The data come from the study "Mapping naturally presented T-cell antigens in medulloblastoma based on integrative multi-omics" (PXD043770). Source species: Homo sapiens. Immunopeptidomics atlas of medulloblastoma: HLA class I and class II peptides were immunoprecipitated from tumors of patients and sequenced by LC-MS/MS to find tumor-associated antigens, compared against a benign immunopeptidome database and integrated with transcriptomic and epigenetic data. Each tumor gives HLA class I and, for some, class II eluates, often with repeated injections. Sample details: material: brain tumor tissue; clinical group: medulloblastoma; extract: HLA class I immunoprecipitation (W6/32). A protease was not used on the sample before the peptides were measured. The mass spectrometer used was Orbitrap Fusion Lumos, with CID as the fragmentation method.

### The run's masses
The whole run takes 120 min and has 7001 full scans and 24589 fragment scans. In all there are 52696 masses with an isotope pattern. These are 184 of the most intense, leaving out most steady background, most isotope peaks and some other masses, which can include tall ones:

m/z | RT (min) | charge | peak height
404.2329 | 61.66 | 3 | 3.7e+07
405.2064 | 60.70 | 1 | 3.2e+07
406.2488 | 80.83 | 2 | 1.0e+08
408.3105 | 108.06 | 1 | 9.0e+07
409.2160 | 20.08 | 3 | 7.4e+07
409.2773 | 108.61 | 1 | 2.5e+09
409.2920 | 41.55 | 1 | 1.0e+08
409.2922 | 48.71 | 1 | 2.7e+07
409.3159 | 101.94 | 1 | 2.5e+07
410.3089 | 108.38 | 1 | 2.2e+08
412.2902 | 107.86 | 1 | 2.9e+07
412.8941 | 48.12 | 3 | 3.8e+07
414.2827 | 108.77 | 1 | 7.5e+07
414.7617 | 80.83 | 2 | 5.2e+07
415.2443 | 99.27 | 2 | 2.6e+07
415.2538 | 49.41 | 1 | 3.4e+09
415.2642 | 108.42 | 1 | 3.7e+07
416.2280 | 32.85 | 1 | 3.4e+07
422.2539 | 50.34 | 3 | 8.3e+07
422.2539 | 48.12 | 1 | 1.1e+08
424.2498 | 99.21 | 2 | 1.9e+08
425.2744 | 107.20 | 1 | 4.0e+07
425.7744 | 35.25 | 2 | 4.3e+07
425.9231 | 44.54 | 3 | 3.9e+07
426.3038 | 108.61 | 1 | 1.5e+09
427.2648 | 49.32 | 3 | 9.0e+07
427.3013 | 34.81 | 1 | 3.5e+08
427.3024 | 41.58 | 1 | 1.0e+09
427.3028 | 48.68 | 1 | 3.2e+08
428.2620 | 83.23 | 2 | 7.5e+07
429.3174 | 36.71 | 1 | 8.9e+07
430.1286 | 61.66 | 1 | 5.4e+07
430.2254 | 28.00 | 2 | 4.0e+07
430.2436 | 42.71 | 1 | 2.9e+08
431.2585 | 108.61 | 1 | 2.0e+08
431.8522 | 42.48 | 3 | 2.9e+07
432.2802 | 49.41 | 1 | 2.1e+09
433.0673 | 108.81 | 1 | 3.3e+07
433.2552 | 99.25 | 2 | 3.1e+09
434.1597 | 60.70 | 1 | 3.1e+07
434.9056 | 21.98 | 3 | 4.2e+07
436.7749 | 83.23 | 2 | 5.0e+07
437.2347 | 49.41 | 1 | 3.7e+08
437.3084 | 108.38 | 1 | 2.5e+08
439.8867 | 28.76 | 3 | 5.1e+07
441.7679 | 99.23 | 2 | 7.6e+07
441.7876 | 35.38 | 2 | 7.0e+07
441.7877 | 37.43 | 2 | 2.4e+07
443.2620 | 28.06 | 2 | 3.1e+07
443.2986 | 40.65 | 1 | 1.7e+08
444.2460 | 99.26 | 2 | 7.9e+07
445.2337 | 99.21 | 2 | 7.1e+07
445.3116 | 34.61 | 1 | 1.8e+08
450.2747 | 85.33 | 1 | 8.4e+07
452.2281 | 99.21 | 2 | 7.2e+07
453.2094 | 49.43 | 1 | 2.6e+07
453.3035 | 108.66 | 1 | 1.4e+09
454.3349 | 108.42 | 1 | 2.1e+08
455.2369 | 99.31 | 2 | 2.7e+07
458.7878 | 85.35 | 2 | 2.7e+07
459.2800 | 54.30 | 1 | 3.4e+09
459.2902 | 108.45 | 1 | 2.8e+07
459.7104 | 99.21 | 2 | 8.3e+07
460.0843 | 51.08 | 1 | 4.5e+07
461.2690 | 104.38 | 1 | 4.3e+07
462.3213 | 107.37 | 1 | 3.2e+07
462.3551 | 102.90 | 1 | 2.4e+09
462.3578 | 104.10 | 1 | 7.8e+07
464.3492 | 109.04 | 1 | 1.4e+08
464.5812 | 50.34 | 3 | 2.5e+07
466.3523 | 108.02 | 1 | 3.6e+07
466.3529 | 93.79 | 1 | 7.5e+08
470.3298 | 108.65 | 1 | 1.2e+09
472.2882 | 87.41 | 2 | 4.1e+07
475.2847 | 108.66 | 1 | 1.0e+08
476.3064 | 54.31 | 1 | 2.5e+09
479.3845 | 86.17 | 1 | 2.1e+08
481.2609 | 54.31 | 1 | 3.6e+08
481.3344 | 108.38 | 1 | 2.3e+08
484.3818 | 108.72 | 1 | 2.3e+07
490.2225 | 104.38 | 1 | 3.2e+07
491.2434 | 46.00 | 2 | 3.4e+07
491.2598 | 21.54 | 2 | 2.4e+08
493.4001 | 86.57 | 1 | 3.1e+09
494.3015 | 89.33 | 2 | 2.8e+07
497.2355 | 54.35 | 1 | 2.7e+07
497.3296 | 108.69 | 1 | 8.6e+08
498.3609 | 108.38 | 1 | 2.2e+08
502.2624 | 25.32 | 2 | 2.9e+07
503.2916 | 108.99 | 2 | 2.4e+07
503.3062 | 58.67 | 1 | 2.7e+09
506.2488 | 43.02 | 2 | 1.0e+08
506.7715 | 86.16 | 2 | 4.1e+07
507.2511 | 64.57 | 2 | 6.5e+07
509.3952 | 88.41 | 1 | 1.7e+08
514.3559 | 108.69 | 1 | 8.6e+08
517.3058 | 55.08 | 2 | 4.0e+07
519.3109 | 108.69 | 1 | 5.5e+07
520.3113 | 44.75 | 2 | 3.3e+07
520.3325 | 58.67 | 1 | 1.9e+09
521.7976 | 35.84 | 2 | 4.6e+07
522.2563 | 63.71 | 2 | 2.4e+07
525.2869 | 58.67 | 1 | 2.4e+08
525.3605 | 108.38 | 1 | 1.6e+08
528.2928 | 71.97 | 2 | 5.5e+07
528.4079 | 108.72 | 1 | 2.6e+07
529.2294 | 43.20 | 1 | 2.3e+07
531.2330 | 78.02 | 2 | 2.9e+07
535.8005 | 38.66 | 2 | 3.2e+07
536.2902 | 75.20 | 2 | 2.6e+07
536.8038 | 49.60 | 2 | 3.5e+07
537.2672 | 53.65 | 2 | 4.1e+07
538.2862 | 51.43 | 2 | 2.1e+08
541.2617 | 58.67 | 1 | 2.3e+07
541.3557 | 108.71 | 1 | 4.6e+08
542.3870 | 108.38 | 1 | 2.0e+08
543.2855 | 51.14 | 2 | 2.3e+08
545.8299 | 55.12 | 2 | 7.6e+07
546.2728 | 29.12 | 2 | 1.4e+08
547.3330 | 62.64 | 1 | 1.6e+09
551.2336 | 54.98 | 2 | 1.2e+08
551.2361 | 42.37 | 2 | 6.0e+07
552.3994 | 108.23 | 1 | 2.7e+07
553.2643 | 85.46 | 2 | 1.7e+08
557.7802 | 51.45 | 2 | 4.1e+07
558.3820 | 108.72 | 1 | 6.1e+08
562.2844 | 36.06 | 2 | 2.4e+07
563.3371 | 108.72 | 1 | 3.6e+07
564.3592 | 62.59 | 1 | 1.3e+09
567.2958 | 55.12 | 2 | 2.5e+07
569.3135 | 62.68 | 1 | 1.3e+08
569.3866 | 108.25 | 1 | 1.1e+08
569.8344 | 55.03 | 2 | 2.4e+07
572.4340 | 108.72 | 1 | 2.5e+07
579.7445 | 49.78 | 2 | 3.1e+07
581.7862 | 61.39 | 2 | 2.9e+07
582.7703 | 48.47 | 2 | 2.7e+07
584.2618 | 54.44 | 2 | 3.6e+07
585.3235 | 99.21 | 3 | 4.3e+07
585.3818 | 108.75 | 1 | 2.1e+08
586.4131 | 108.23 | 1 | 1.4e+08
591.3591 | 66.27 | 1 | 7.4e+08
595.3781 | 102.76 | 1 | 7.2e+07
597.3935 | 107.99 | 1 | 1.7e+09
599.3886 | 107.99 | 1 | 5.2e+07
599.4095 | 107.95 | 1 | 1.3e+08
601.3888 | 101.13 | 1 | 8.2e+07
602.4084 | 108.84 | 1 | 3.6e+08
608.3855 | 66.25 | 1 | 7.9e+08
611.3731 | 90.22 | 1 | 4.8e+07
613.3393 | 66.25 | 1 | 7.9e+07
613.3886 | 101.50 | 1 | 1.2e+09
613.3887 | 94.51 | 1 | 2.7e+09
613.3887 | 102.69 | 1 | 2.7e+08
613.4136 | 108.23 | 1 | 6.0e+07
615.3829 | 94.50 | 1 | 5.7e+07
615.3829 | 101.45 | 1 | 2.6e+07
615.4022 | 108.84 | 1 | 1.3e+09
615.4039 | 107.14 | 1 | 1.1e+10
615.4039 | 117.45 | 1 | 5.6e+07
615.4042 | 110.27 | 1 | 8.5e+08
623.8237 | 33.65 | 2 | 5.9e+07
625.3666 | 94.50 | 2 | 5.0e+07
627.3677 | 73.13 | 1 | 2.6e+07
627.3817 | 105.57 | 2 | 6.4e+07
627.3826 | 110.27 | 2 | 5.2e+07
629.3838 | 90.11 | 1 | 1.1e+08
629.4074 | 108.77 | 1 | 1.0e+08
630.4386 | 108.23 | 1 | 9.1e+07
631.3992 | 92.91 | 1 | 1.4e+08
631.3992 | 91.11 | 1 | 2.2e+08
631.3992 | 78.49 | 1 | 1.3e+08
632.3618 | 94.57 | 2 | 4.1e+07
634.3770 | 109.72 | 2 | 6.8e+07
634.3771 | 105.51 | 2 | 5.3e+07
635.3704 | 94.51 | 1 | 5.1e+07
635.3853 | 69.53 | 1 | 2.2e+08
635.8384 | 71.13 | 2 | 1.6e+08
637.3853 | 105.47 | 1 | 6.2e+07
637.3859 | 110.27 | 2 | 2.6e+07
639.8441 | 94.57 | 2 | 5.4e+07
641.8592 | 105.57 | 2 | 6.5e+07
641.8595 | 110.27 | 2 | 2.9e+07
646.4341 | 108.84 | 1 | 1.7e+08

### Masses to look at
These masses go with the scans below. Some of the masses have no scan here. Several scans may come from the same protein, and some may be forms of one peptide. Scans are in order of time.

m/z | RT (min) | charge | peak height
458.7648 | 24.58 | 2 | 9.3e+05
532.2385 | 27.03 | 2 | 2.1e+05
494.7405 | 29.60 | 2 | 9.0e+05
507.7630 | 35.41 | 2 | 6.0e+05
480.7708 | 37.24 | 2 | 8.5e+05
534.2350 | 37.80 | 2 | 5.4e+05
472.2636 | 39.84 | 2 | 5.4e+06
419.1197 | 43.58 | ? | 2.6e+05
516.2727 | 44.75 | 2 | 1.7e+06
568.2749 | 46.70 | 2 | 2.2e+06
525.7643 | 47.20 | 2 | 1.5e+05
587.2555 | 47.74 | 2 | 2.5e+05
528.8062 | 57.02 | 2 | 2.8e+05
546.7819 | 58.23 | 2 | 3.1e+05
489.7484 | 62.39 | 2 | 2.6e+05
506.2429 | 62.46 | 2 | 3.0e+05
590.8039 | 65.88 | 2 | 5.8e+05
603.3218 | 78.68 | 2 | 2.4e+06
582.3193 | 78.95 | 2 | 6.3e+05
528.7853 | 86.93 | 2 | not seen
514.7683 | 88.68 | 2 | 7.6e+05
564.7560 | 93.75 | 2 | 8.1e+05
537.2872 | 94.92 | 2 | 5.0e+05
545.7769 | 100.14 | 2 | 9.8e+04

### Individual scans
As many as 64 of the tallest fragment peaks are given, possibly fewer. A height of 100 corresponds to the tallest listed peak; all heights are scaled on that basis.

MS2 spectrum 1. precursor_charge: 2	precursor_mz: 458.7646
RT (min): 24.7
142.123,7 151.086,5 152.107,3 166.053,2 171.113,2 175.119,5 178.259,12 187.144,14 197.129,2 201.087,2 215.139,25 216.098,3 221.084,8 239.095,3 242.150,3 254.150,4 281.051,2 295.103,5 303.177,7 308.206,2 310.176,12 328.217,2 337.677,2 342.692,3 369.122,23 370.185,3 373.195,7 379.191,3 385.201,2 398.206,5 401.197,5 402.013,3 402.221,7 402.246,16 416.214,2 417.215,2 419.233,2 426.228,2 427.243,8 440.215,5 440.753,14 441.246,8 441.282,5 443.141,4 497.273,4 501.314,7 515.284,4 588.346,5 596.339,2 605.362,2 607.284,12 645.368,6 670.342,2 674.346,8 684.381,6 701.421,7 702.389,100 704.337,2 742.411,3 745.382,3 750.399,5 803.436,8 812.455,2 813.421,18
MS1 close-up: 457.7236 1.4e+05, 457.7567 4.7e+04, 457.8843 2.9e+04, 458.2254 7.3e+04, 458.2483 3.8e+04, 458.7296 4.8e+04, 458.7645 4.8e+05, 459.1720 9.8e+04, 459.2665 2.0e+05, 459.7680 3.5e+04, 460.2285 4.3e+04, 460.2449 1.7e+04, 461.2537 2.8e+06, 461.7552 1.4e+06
Fragment matches: 175.119 y1; 303.177 y2; 402.246 y3; 501.314 y4; 588.346 y5; 645.368 y6; 702.389 y7; 803.436 y8; 402.221 y8++; 215.139 b2; 416.214 b5; 515.284 b6; 742.411 b8; 684.381 y7-H2O; 342.692 y7-H2O++; 197.129 b2-H2O; 254.150 b3-H2O; 398.206 b5-H2O; 497.273 b6-H2O; 596.339 b7-H2O; 187.144 a2; 216.098 int(TGG)
What it could be:
1) LTGGSVVQR 99%

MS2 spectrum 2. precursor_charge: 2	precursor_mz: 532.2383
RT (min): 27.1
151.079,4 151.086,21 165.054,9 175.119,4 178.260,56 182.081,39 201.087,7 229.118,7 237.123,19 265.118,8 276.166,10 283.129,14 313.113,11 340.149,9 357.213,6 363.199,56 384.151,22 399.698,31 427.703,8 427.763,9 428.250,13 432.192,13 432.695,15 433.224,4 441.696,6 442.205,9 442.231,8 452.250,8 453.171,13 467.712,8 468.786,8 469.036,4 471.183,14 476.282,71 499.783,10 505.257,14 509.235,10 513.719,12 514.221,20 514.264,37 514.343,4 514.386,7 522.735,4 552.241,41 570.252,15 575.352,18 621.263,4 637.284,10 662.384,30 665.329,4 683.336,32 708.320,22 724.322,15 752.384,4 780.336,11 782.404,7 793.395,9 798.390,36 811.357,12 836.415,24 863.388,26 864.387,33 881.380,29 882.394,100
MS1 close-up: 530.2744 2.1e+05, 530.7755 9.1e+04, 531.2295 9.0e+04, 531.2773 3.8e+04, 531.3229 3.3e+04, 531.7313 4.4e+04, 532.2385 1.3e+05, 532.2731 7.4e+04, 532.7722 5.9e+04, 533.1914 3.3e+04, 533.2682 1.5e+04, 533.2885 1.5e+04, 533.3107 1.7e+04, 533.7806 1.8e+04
Fragment matches: 182.081 y1; 340.149 y3; 621.263 y6; 863.388 y8; 201.087 b2; 724.322 b7; 811.357 b8; 882.394 b9; 441.696 b9++; 864.387 b9-H2O; 432.695 b9-H2O++; 509.235 int(ELEH)
What it could be:
1) AELEHGSSAY 99%
Looks chimeric with: ESGGASVISTR, charge 2, m/z 532.27; its peaks: 175.119 y1; 276.166 y2; 363.199 y3; 476.282 y4; 575.352 y5; 662.384 y6

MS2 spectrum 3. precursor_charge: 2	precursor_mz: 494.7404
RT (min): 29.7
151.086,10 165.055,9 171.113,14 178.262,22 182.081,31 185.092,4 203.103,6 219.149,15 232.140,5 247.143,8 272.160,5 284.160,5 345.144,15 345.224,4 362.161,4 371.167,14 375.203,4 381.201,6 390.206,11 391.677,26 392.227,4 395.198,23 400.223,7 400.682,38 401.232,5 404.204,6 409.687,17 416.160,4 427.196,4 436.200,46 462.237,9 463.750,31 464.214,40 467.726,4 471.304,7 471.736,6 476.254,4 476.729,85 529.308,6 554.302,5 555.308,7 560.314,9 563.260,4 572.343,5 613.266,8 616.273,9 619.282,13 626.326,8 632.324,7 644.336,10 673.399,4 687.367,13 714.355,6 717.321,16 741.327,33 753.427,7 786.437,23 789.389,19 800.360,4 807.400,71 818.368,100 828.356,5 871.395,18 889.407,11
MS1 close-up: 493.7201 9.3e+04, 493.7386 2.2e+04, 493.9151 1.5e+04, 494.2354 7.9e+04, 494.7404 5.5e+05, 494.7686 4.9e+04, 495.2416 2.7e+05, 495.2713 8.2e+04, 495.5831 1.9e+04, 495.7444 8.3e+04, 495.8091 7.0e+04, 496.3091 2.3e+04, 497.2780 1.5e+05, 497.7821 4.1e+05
Fragment matches: 182.081 y1; 345.144 y2; 616.273 y4; 717.321 y5; 818.368 y6; 409.687 y6++; 889.407 y7; 171.113 b2; 272.160 b3; 529.308 b5; 644.336 b6; 807.400 b7; 404.204 b7++; 800.360 y6-H2O; 400.682 y6-H2O++; 871.395 y7-H2O; 436.200 y7-H2O++; 626.326 b6-H2O; 789.389 b7-H2O; 395.198 b7-H2O++; 185.092 int(TT-H2O); 203.103 int(TT)
What it could be:
1) VATTRDYY 99%

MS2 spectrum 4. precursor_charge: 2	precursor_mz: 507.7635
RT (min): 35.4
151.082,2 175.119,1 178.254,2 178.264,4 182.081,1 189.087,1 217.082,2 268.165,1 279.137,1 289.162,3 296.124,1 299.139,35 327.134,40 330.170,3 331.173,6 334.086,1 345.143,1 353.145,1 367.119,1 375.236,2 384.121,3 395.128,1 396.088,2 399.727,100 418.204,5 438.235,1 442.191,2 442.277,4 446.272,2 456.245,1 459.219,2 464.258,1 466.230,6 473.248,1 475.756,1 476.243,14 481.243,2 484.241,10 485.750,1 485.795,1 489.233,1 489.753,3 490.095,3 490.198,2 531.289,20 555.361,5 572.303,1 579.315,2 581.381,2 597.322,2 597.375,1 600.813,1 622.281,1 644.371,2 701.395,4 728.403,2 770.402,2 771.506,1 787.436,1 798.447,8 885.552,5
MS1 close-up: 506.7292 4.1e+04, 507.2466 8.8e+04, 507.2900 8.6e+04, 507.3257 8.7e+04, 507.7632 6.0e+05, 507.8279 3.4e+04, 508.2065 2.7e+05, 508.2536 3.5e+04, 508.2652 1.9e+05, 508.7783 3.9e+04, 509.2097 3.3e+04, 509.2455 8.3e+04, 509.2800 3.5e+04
Fragment matches: 175.119 y1; 289.162 y2; 418.204 y3; 531.289 y4; 644.371 y5; 701.395 y6; 798.447 y7; 399.727 y7++; 217.082 b2; 484.241 b5; 597.322 b6; 296.124 b3-H2O; 353.145 b4-H2O; 466.230 b5-H2O; 579.315 b6-H2O; 189.087 a2; 456.245 a5; 268.165 int(PGI)
What it could be:
1) DTPGIIENR 99%

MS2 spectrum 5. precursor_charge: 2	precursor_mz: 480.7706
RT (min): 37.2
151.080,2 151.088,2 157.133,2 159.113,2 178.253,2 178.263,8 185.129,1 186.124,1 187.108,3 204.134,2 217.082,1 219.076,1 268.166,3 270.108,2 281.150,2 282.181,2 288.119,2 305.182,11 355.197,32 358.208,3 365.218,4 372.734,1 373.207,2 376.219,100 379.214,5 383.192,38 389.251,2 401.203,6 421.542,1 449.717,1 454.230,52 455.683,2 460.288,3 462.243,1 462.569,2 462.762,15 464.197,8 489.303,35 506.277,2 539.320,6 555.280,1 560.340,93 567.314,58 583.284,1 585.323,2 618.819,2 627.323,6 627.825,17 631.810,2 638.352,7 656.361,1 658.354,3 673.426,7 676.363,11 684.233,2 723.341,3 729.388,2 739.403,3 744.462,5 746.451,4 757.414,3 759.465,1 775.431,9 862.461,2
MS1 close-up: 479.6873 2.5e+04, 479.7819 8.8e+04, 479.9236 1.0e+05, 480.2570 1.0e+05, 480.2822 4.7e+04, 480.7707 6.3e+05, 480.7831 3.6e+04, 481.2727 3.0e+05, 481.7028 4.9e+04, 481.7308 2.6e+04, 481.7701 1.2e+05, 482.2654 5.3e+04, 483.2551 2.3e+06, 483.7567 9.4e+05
Fragment matches: 204.134 y2; 305.182 y3; 376.219 y4; 489.303 y5; 560.340 y6; 673.426 y7; 744.462 y8; 372.734 y8++; 217.082 b2; 288.119 b3; 401.203 b4; 585.323 b6; 656.361 b7; 757.414 b8; 186.124 y2-H2O; 187.108 y2-NH3; 358.208 y4-H2O; 270.108 b3-H2O; 383.192 b4-H2O; 454.230 b5-H2O; 567.314 b6-H2O; 638.352 b7-H2O; 739.403 b8-H2O; 373.207 a4; 157.133 int(AI-CO); 185.129 int(AI)
What it could be:
1) ESAIAIATGK 99%

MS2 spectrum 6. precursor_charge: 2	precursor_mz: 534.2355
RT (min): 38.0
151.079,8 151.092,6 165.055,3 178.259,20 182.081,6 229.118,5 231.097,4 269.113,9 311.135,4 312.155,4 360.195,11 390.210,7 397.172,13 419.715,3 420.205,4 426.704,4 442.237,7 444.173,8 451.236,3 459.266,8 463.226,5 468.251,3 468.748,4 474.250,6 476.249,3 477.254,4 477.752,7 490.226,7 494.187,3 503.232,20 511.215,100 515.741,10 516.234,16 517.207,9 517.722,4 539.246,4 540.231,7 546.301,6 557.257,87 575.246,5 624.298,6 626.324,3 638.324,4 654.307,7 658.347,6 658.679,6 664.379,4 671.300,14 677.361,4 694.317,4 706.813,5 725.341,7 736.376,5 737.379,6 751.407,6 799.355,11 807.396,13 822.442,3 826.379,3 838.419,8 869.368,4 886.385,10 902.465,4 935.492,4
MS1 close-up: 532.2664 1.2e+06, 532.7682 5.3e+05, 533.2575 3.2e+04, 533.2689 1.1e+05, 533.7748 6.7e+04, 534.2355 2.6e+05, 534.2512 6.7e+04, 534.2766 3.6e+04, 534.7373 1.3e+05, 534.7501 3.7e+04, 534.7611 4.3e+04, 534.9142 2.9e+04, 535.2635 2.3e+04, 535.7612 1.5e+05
Fragment matches: 182.081 y1; 269.113 y2; 397.172 y3; 511.215 y4; 624.298 y5; 444.173 b4; 557.257 b5; 671.300 b6; 799.355 b7; 886.385 b8; 494.187 y4-NH3; 539.246 b5-H2O; 540.231 b5-NH3; 869.368 b8-NH3
What it could be:
1) AENELNQSY 99%

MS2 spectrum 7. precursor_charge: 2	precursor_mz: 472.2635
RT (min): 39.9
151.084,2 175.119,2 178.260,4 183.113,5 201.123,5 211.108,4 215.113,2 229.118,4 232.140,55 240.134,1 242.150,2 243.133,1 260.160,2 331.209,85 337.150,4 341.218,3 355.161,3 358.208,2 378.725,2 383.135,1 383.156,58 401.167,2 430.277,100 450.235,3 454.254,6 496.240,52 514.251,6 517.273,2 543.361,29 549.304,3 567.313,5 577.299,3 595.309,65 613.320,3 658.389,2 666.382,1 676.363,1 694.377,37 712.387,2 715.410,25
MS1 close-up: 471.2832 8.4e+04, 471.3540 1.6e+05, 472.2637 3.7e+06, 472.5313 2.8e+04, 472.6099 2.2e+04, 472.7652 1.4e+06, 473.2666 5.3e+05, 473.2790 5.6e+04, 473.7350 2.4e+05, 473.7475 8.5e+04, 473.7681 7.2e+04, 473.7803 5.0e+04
Fragment matches: 175.119 y1; 232.140 y2; 331.209 y3; 430.277 y4; 543.361 y5; 658.389 y6; 715.410 y7; 358.208 y7++; 229.118 b2; 401.167 b4; 514.251 b5; 613.320 b6; 712.387 b7; 215.113 y2-NH3; 211.108 b2-H2O; 383.156 b4-H2O; 496.240 b5-H2O; 595.309 b6-H2O; 694.377 b7-H2O; 201.123 a2
What it could be:
1) EVGDIVVGR 99%

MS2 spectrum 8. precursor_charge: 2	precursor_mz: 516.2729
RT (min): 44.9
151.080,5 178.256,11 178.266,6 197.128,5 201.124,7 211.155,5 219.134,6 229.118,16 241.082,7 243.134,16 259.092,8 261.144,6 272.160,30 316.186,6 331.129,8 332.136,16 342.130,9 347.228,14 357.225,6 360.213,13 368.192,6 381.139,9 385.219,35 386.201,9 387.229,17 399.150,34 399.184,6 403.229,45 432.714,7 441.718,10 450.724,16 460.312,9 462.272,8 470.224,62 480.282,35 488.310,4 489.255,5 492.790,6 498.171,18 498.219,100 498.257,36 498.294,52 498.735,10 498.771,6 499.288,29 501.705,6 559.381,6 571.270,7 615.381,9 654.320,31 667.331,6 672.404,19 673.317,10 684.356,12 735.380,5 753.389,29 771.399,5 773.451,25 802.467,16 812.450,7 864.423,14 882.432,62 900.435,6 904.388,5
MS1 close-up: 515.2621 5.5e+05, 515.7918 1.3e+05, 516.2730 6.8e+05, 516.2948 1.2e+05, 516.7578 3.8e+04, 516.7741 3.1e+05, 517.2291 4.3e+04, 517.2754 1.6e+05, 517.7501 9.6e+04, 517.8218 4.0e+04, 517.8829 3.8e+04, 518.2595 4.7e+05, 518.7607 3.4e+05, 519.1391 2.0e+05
Fragment matches: 261.144 y2; 360.213 y3; 615.381 y5; 672.404 y6; 773.451 y7; 387.229 y7++; 259.092 b2; 771.399 b7; 386.201 b7++; 900.435 b8; 450.724 b8++; 243.134 y2-H2O; 499.288 y4-NH3; 241.082 b2-H2O; 342.130 b3-H2O; 399.150 b4-H2O; 498.219 b5-H2O; 654.320 b6-H2O; 753.389 b7-H2O; 882.432 b8-H2O; 441.718 b8-H2O++; 385.219 int(RVE)
What it could be:
1) EETGVRVEL 99%
Looks chimeric with: VENEVIKSL, charge 2, m/z 515.79; its peaks: 219.134 y2; 229.118 b2; 347.228 y3; 460.312 y4; 559.381 y5; 571.270 b5; 684.356 b6; 802.467 y7; 812.450 b7

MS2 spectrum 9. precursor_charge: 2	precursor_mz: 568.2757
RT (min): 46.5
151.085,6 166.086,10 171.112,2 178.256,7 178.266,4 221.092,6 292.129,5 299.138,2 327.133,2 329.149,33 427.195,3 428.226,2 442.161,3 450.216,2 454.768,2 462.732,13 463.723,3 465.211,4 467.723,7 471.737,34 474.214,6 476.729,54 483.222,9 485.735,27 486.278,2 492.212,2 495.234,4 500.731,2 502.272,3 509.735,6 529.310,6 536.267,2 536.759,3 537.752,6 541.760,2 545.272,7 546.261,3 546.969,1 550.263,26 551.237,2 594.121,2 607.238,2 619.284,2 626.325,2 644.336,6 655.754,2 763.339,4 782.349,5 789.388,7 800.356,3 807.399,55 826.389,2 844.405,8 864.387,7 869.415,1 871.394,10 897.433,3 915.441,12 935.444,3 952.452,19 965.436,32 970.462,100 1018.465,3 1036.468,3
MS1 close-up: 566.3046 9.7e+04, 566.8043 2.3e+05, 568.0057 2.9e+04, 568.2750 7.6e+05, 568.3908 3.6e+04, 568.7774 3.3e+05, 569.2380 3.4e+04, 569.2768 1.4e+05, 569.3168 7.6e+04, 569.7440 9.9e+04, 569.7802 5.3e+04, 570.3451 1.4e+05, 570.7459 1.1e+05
Against scan 3, this peptide measures about 147.07 Da heavier. Shared peaks include scan 3's b2, b5, b6 and b7. Shifted by that mass: that scan's y1 to 329.149 (y2 here), y2 to 492.212 (y3 here), y4 to 763.339 (y5 here), y5 to 864.387 (y6 here), y6 to 965.436 (y7 here).
Fragment matches: 166.086 y1; 329.149 y2; 492.212 y3; 607.238 y4; 763.339 y5; 864.387 y6; 965.436 y7; 483.222 y7++; 1036.468 y8; 171.112 b2; 529.310 b5; 644.336 b6; 807.399 b7; 970.462 b8; 485.735 b8++; 474.214 y7-H2O++; 1018.465 y8-H2O; 509.735 y8-H2O++; 626.325 b6-H2O; 789.388 b7-H2O; 952.452 b8-H2O; 476.729 b8-H2O++; 299.138 int(YY-CO); 327.133 int(YY); 442.161 int(DYY)
What it could be:
1) VATTRDYYF 99%

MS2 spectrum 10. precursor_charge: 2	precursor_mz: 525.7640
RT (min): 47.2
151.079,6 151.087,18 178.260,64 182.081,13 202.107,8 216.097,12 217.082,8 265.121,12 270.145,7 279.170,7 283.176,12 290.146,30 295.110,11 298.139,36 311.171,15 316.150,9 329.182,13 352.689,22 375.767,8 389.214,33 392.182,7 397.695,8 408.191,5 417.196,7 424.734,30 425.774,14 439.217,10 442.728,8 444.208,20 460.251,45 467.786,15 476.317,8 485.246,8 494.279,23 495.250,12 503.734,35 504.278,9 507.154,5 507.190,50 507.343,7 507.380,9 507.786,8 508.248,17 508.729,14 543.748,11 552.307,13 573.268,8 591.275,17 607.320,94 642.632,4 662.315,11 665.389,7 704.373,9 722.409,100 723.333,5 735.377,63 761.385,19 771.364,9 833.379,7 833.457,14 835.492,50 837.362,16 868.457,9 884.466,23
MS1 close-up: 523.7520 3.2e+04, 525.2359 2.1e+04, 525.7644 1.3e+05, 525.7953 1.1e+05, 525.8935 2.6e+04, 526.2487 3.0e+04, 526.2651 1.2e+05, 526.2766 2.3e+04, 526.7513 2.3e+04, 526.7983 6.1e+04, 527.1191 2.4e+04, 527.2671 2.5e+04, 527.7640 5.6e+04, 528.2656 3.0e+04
Fragment matches: 290.146 y2; 389.214 y3; 460.251 y4; 607.320 y5; 735.377 y6; 424.734 y7++; 316.150 b3; 444.208 b4; 591.275 b5; 662.315 b6; 761.385 b7; 298.139 b3-H2O; 573.268 b5-H2O; 311.171 int(SIQ-H2O); 329.182 int(SIQ)
What it could be:
1) DSIQFAVDR 99%

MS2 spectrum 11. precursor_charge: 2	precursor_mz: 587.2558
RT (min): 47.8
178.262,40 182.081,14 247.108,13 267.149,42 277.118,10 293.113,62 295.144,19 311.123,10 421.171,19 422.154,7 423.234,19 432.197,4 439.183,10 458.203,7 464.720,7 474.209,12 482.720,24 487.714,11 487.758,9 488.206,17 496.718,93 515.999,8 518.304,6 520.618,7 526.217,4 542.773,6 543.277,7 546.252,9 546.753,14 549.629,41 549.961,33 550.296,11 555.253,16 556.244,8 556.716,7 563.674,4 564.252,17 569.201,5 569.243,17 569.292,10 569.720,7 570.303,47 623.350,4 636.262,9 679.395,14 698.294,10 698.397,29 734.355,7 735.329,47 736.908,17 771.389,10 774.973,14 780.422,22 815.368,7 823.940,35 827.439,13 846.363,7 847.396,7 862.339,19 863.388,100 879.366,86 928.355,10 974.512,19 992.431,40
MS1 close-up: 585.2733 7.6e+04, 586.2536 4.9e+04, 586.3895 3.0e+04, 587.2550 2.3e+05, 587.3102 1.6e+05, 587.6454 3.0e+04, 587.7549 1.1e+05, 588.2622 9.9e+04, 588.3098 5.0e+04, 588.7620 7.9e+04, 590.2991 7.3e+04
Fragment matches: 182.081 y1; 311.123 y2; 439.183 y3; 879.366 y7; 295.144 b2; 636.262 b5; 735.329 b6; 863.388 b7; 432.197 b7++; 992.431 b8; 496.718 b8++; 293.113 y2-H2O; 421.171 y3-H2O; 422.154 y3-NH3; 815.368 y7-CH4SO; 862.339 y7-NH3; 846.363 b7-NH3; 487.714 b8-H2O++; 488.206 b8-NH3++; 267.149 a2; 555.253 precursor-CH4SO++
What it could be:
1) FFGM[Oxidation]HVQEY 98%

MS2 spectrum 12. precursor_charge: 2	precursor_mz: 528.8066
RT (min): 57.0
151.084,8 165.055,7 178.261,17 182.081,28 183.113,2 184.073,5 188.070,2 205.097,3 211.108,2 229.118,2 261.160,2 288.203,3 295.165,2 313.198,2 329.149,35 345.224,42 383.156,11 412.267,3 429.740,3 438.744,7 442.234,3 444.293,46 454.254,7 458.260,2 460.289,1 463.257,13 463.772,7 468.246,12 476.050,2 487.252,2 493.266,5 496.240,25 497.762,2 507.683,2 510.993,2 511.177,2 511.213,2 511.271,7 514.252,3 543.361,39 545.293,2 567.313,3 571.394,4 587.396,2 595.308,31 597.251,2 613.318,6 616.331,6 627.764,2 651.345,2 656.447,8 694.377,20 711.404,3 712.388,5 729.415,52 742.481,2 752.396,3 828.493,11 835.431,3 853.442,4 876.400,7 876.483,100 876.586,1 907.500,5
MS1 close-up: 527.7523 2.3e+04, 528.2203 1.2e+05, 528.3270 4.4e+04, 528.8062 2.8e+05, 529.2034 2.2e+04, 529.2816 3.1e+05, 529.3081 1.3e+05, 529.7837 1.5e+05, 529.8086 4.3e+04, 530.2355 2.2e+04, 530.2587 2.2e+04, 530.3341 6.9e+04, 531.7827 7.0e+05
Against scan 7, this peptide measures about 113.09 Da heavier. Recurring here: scan 7's b2, b5, b6 and b7. Moved by the same mass: scan 7's y1 to 288.203 (y2 here), y2 to 345.224 (y3 here), y3 to 444.293 (y4 here), y4 to 543.361 (y5 here), y5 to 656.447 (y6 here).
Fragment matches: 288.203 y2; 345.224 y3; 444.293 y4; 543.361 y5; 656.447 y6; 828.493 y8; 229.118 b2; 514.252 b5; 613.318 b6; 712.388 b7; 463.257 b9++; 211.108 b2-H2O; 383.156 b4-H2O; 496.240 b5-H2O; 595.308 b6-H2O; 694.377 b7-H2O; 907.500 b9-H2O; 454.254 b9-H2O++; 313.198 int(VGR); 412.267 int(VVGR)
What it could be:
1) EVGDIVVGRI 99%
Looks chimeric with: KTLDSALFY, charge 2, m/z 529.28; its peaks: 182.081 y1; 329.149 y2; 442.234 y3; 458.260 b4; 545.293 b5; 616.331 b6; 729.415 b7; 876.483 b8

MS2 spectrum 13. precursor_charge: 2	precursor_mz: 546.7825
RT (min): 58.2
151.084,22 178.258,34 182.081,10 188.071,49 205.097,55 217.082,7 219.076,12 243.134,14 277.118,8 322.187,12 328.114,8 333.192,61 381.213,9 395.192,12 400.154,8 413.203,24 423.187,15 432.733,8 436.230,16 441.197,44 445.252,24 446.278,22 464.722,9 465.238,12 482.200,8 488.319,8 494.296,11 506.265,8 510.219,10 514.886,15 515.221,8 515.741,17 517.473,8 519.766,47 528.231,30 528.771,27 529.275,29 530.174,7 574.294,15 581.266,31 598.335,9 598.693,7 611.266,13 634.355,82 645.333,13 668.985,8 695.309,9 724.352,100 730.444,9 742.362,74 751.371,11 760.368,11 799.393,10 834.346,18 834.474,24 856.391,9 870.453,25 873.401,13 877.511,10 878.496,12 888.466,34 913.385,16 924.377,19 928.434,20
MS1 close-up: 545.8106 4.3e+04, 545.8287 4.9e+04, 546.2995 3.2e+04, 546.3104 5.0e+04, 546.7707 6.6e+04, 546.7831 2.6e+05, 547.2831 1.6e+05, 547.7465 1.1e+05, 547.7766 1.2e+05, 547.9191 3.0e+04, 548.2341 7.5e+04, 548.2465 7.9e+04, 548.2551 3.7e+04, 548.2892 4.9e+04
Fragment matches: 205.097 y1; 333.192 y2; 446.278 y3; 634.355 y5; 834.474 y7; 760.368 b7; 888.466 b8; 328.114 b3-H2O; 441.197 b4-H2O; 528.231 b5-H2O; 742.362 b7-H2O; 870.453 b8-H2O
What it could be:
1) EESLSTLKW 99%

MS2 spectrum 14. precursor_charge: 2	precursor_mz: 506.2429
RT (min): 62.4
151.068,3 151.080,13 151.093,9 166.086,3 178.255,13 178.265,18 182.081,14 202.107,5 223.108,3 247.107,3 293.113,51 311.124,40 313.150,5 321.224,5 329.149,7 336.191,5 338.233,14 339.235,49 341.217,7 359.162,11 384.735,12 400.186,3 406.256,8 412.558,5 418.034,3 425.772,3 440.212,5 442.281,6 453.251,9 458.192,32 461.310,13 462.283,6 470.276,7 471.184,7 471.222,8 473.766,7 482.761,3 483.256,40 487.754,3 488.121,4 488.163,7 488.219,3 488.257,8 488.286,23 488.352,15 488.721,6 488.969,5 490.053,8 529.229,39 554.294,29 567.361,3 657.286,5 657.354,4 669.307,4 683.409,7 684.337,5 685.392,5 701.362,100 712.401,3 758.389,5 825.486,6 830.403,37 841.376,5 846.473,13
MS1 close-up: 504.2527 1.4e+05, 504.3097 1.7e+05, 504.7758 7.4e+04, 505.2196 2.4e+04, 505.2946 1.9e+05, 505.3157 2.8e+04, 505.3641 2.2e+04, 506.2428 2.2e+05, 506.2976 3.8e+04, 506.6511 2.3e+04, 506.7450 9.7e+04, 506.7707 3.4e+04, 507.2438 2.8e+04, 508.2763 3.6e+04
Fragment matches: 182.081 y1; 311.124 y2; 458.192 y3; 529.229 y4; 657.286 y5; 841.376 y7; 483.256 b5; 554.294 b6; 701.362 b7; 830.403 b8; 293.113 y2-H2O; 684.337 b7-NH3; 313.150 int(PSQ)
What it could be:
1) GLPSQAFEY 99%

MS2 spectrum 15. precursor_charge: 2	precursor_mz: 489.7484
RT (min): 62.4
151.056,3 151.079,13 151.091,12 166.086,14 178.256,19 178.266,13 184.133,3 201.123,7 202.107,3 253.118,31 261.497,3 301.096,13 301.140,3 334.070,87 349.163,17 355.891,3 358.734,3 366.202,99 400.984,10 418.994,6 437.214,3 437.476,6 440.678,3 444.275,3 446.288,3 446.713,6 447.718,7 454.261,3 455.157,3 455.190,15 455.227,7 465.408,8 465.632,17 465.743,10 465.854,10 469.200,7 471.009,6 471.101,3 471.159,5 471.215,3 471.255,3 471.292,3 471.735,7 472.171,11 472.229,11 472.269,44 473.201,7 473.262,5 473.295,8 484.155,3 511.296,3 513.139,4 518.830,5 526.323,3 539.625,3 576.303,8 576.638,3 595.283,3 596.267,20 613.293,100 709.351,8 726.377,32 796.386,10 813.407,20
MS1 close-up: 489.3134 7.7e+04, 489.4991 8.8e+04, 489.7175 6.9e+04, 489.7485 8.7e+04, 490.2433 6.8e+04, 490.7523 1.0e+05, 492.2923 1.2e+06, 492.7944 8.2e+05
Fragment matches: 166.086 y1; 253.118 y2; 366.202 y3; 613.293 b6; 726.377 b7; 813.407 b8; 595.283 b6-H2O; 596.267 b6-NH3; 709.351 b7-NH3; 796.386 b8-NH3; 201.123 a2
What it could be:
1) VENNGVLSF 85%
2) QQENIISF 5%
More than one peptide fits the precursor and some of the fragments.

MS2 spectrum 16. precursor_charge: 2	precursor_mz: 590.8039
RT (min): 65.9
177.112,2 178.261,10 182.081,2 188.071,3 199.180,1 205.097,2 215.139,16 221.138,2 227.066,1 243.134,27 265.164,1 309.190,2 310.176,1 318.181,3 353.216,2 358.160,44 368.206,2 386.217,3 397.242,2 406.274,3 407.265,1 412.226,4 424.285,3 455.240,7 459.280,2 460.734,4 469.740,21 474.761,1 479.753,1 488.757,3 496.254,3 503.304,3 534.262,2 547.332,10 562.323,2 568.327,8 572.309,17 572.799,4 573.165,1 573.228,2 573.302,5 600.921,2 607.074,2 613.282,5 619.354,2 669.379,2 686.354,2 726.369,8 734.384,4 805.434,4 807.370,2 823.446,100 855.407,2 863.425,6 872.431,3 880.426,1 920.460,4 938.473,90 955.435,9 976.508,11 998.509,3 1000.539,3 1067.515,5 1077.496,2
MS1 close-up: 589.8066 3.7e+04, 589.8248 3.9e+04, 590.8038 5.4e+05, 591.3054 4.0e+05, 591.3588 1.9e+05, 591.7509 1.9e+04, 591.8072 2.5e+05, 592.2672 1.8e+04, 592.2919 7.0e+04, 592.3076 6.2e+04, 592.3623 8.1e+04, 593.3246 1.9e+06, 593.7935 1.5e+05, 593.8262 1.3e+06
Fragment matches: 205.097 y1; 318.181 y2; 455.240 y3; 568.327 y4; 823.446 y7; 412.226 y7++; 938.473 y8; 469.740 y8++; 1067.515 y9; 534.262 y9++; 243.134 b2; 358.160 b3; 613.282 b6; 726.369 b7; 863.425 b8; 976.508 b9; 488.757 b9++; 805.434 y7-H2O; 920.460 y8-H2O; 460.734 y8-H2O++; 479.753 b9-H2O++; 215.139 a2; 619.354 int(PGTLHI)
What it could be:
1) IEDPGTLHIW 99%
Looks chimeric with: ILNDMVWKY, charge 2, m/z 591.30; its peaks: 182.081 y1; 310.176 y2; 496.254 y3; 686.354 b6; 872.431 b7; 955.435 y7

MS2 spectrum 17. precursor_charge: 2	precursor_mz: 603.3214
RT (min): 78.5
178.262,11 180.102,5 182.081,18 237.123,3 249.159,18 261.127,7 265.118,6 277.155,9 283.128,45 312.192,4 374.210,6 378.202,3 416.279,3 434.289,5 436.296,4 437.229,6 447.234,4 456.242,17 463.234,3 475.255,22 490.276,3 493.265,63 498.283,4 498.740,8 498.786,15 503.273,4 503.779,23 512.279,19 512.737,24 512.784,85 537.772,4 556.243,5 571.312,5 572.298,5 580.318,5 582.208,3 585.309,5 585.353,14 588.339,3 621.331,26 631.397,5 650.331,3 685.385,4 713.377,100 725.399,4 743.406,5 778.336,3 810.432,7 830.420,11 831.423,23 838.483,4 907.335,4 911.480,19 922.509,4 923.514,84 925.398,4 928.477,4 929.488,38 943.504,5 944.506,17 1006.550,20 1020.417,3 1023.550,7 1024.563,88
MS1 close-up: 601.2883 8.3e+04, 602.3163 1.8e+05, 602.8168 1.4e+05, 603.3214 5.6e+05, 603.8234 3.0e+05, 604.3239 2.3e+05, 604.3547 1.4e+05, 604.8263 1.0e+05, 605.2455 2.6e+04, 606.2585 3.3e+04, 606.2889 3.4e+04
Fragment matches: 182.081 y1; 283.128 y2; 493.265 y4; 743.406 y6; 929.488 y7; 277.155 b2; 463.234 b3; 713.377 b5; 810.432 b6; 923.514 b7; 1024.563 b8; 512.784 b8++; 265.118 y2-H2O; 378.202 y3-H2O; 475.255 y4-H2O; 588.339 y5-H2O; 725.399 y6-H2O; 911.480 y7-H2O; 456.242 y7-H2O++; 1006.550 b8-H2O; 503.779 b8-H2O++; 249.159 a2; 685.385 a5; 312.192 int(PLT); 437.229 int(LWH)
What it could be:
1) YLWHIPLTY 99%

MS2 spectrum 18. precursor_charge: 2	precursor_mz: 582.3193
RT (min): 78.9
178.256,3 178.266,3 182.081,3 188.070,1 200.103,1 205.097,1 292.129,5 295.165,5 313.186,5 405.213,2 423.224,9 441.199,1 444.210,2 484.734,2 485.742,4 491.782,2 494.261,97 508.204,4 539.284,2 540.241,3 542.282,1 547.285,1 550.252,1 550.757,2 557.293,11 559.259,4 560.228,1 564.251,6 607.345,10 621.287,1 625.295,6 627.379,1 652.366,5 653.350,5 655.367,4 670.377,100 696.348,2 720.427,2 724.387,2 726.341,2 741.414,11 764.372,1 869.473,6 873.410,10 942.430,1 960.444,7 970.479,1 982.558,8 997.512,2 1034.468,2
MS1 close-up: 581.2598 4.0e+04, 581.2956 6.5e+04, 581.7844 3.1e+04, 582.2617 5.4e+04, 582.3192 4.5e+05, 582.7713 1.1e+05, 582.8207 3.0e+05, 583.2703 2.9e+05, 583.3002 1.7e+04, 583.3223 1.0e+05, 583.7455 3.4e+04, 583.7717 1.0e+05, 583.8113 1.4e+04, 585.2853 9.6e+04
Fragment matches: 182.081 y1; 295.165 y2; 423.224 y3; 494.261 y4; 607.345 y5; 720.427 y6; 444.210 b4; 557.293 b5; 670.377 b6; 741.414 b7; 869.473 b8; 982.558 b9; 405.213 y3-H2O; 539.284 b5-H2O; 652.366 b6-H2O; 653.350 b6-NH3; 724.387 b7-NH3; 200.103 int(AQ); 313.186 int(LAQ)
What it could be:
1) INSELLAQLY 98%

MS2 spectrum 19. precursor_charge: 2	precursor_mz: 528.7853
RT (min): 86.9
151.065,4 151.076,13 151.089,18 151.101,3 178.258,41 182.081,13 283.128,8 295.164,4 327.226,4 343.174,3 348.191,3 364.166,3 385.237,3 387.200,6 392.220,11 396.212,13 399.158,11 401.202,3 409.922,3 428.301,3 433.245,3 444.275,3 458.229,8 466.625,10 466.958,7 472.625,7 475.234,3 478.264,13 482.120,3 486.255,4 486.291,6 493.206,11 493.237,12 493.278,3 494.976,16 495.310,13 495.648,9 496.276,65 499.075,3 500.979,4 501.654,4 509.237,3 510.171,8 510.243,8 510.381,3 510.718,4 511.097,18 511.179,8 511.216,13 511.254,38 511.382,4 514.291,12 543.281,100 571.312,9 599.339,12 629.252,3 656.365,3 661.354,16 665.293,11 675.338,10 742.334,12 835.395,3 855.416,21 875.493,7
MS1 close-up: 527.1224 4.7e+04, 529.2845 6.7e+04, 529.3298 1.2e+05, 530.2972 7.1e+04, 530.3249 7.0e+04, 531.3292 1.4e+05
Fragment matches: 182.081 y1; 283.128 y2; 396.212 y3; 543.281 y4; 656.365 y5; 401.202 b4; 514.291 b5; 661.354 b6; 875.493 b8; 496.276 b5-H2O; 486.291 a5
What it could be:
1) GTIEIFLTY 99%

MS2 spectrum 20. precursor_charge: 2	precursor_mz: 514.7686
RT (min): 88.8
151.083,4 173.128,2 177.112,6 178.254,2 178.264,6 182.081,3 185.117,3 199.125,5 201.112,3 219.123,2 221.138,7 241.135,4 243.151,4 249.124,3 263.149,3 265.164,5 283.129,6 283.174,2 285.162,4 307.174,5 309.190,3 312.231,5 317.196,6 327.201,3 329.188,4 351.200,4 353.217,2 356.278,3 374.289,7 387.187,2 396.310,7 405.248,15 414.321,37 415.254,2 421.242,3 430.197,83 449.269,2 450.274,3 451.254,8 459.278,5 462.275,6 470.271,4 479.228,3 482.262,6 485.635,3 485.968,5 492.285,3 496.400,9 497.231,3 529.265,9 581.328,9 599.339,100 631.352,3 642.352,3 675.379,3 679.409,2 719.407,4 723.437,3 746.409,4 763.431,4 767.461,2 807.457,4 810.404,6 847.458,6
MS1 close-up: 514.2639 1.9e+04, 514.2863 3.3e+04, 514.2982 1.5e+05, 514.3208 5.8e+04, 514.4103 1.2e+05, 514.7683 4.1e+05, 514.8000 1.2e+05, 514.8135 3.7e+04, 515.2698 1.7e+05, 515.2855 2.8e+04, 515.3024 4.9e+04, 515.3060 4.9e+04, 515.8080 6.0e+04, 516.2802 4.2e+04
Fragment matches: 182.081 y1; 283.129 y2; 430.197 y3; 529.265 y4; 642.352 y5; 387.187 b4; 599.339 b6; 746.409 b7; 847.458 b8; 810.404 y7-H2O; 482.262 b5-H2O; 581.328 b6-H2O; 173.128 a2; 249.124 int(FT)
What it could be:
1) SIADLVFTY 99%

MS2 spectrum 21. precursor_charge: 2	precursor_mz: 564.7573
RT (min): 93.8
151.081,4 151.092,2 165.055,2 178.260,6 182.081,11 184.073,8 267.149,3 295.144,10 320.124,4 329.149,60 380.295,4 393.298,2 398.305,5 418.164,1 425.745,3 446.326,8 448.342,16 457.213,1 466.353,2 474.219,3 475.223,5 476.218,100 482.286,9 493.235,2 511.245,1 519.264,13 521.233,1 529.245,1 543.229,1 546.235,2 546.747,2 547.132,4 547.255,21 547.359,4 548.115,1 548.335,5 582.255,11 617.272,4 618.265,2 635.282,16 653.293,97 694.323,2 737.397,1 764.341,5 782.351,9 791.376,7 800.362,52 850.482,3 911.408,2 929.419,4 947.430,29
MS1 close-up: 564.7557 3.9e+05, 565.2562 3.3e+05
Fragment matches: 182.081 y1; 329.149 y2; 476.218 y3; 547.255 y4; 694.323 y5; 791.376 y6; 582.255 b5; 653.293 b6; 800.362 b7; 947.430 b8; 529.245 y4-H2O; 320.124 b3-H2O; 635.282 b6-H2O; 782.351 b7-H2O; 929.419 b8-H2O; 267.149 int(FF-CO); 295.144 int(FF)
What it could be:
1) YSSPFAFFY 99%

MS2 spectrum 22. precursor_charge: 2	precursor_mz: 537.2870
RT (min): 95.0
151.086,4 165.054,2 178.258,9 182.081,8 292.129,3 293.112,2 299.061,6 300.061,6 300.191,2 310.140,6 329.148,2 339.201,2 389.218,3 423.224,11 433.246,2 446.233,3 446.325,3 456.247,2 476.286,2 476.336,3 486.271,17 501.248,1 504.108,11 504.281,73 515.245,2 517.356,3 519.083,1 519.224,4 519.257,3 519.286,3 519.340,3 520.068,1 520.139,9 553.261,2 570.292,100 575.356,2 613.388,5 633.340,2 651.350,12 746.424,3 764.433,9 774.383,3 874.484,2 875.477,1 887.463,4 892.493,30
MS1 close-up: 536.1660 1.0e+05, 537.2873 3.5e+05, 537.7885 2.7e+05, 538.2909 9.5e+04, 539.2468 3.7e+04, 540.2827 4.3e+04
Fragment matches: 182.081 y1; 310.140 y2; 423.224 y3; 570.292 y4; 774.383 y6; 887.463 y7; 300.191 b3; 504.281 b5; 651.350 b6; 764.433 b7; 892.493 b8; 292.129 y2-H2O; 293.112 y2-NH3; 553.261 y4-NH3; 339.201 b4-H2O; 486.271 b5-H2O; 633.340 b6-H2O; 746.424 b7-H2O; 874.484 b8-H2O; 476.286 a5; 389.218 int(FIQ)
What it could be:
1) SVLGFFIQY 99%

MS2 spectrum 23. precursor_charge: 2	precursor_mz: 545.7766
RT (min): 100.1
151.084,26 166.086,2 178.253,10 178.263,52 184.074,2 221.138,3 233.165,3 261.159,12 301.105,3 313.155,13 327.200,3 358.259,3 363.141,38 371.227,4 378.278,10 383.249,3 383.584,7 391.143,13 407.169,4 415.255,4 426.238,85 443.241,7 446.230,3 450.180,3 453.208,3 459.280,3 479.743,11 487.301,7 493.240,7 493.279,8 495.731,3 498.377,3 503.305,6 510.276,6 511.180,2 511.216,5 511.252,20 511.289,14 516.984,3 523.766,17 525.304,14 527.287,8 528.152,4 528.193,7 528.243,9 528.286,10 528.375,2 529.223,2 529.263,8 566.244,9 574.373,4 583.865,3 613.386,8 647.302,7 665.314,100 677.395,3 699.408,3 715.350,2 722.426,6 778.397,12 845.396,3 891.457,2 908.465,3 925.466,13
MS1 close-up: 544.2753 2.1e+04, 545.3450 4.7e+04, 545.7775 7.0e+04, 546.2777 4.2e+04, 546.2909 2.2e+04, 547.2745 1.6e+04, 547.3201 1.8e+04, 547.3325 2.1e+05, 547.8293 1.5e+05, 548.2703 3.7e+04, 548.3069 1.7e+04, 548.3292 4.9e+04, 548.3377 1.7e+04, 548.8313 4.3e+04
Fragment matches: 166.086 y1; 313.155 y2; 426.238 y3; 525.304 y4; 566.244 b5; 665.314 b6; 778.397 b7; 925.466 b8; 647.302 b6-H2O
What it could be:
1) SYSDLVLFF 99%

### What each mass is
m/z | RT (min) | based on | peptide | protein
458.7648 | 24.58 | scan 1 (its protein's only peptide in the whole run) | LTGGSVVQR | SEL1L (rests on one peptide)
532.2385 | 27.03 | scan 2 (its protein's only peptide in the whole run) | AELEHGSSAY | NPTXR (rests on one peptide)
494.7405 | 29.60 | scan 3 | VATTRDYY | PYGL
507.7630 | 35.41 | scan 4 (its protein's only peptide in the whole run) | DTPGIIENR | SRL (rests on one peptide)
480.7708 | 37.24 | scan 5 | ESAIAIATGK | CTSH
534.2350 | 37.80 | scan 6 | AENELNQSY | IPO8
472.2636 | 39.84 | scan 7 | EVGDIVVGR | EXOSC2
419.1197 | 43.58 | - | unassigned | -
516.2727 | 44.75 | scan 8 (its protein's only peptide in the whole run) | EETGVRVEL | WNK1 (rests on one peptide)
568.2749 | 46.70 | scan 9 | VATTRDYYF | PYGL
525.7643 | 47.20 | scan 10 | DSIQFAVDR | BTBD6
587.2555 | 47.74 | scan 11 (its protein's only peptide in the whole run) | FFGM[Oxidation]HVQEY | EP300 (or a close relative) (rests on one peptide)
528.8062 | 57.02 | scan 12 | EVGDIVVGRI | EXOSC2
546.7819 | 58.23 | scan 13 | EESLSTLKW | ECE1
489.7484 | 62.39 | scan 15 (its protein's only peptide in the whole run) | VENNGVLSF | YARS1 (rests on one peptide)
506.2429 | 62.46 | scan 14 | GLPSQAFEY | CTSH
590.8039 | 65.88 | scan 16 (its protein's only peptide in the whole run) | IEDPGTLHIW | PLXNB3 (rests on one peptide)
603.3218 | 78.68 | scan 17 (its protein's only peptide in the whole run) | YLWHIPLTY | ERAP2 (rests on one peptide)
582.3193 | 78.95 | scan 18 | INSELLAQLY | DNM3
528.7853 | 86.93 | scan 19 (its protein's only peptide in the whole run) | GTIEIFLTY | SLC12A7 (rests on one peptide)
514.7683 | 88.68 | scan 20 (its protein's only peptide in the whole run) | SIADLVFTY | SOX12 (rests on one peptide)
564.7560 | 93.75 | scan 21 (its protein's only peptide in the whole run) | YSSPFAFFY | ABHD16A (rests on one peptide)
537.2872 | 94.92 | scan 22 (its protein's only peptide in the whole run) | SVLGFFIQY | SLC9B2 (rests on one peptide)
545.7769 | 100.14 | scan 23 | SYSDLVLFF | MDN1

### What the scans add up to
- Scans 3 and 9: 2 peptides of Glycogen phosphorylase, liver form (PYGL, P06737). These scans cover residues 46-54 of its 847 residues.
- Scans 5 and 14: 2 peptides of Pro-cathepsin H (CTSH, P09668). These scans cover residues 151-160 and 184-192 of its 335 residues.
- Scans 7 and 12: 2 peptides of Exosome complex component RRP4 (EXOSC2, Q13868). These scans cover residues 79-88 of its 293 residues.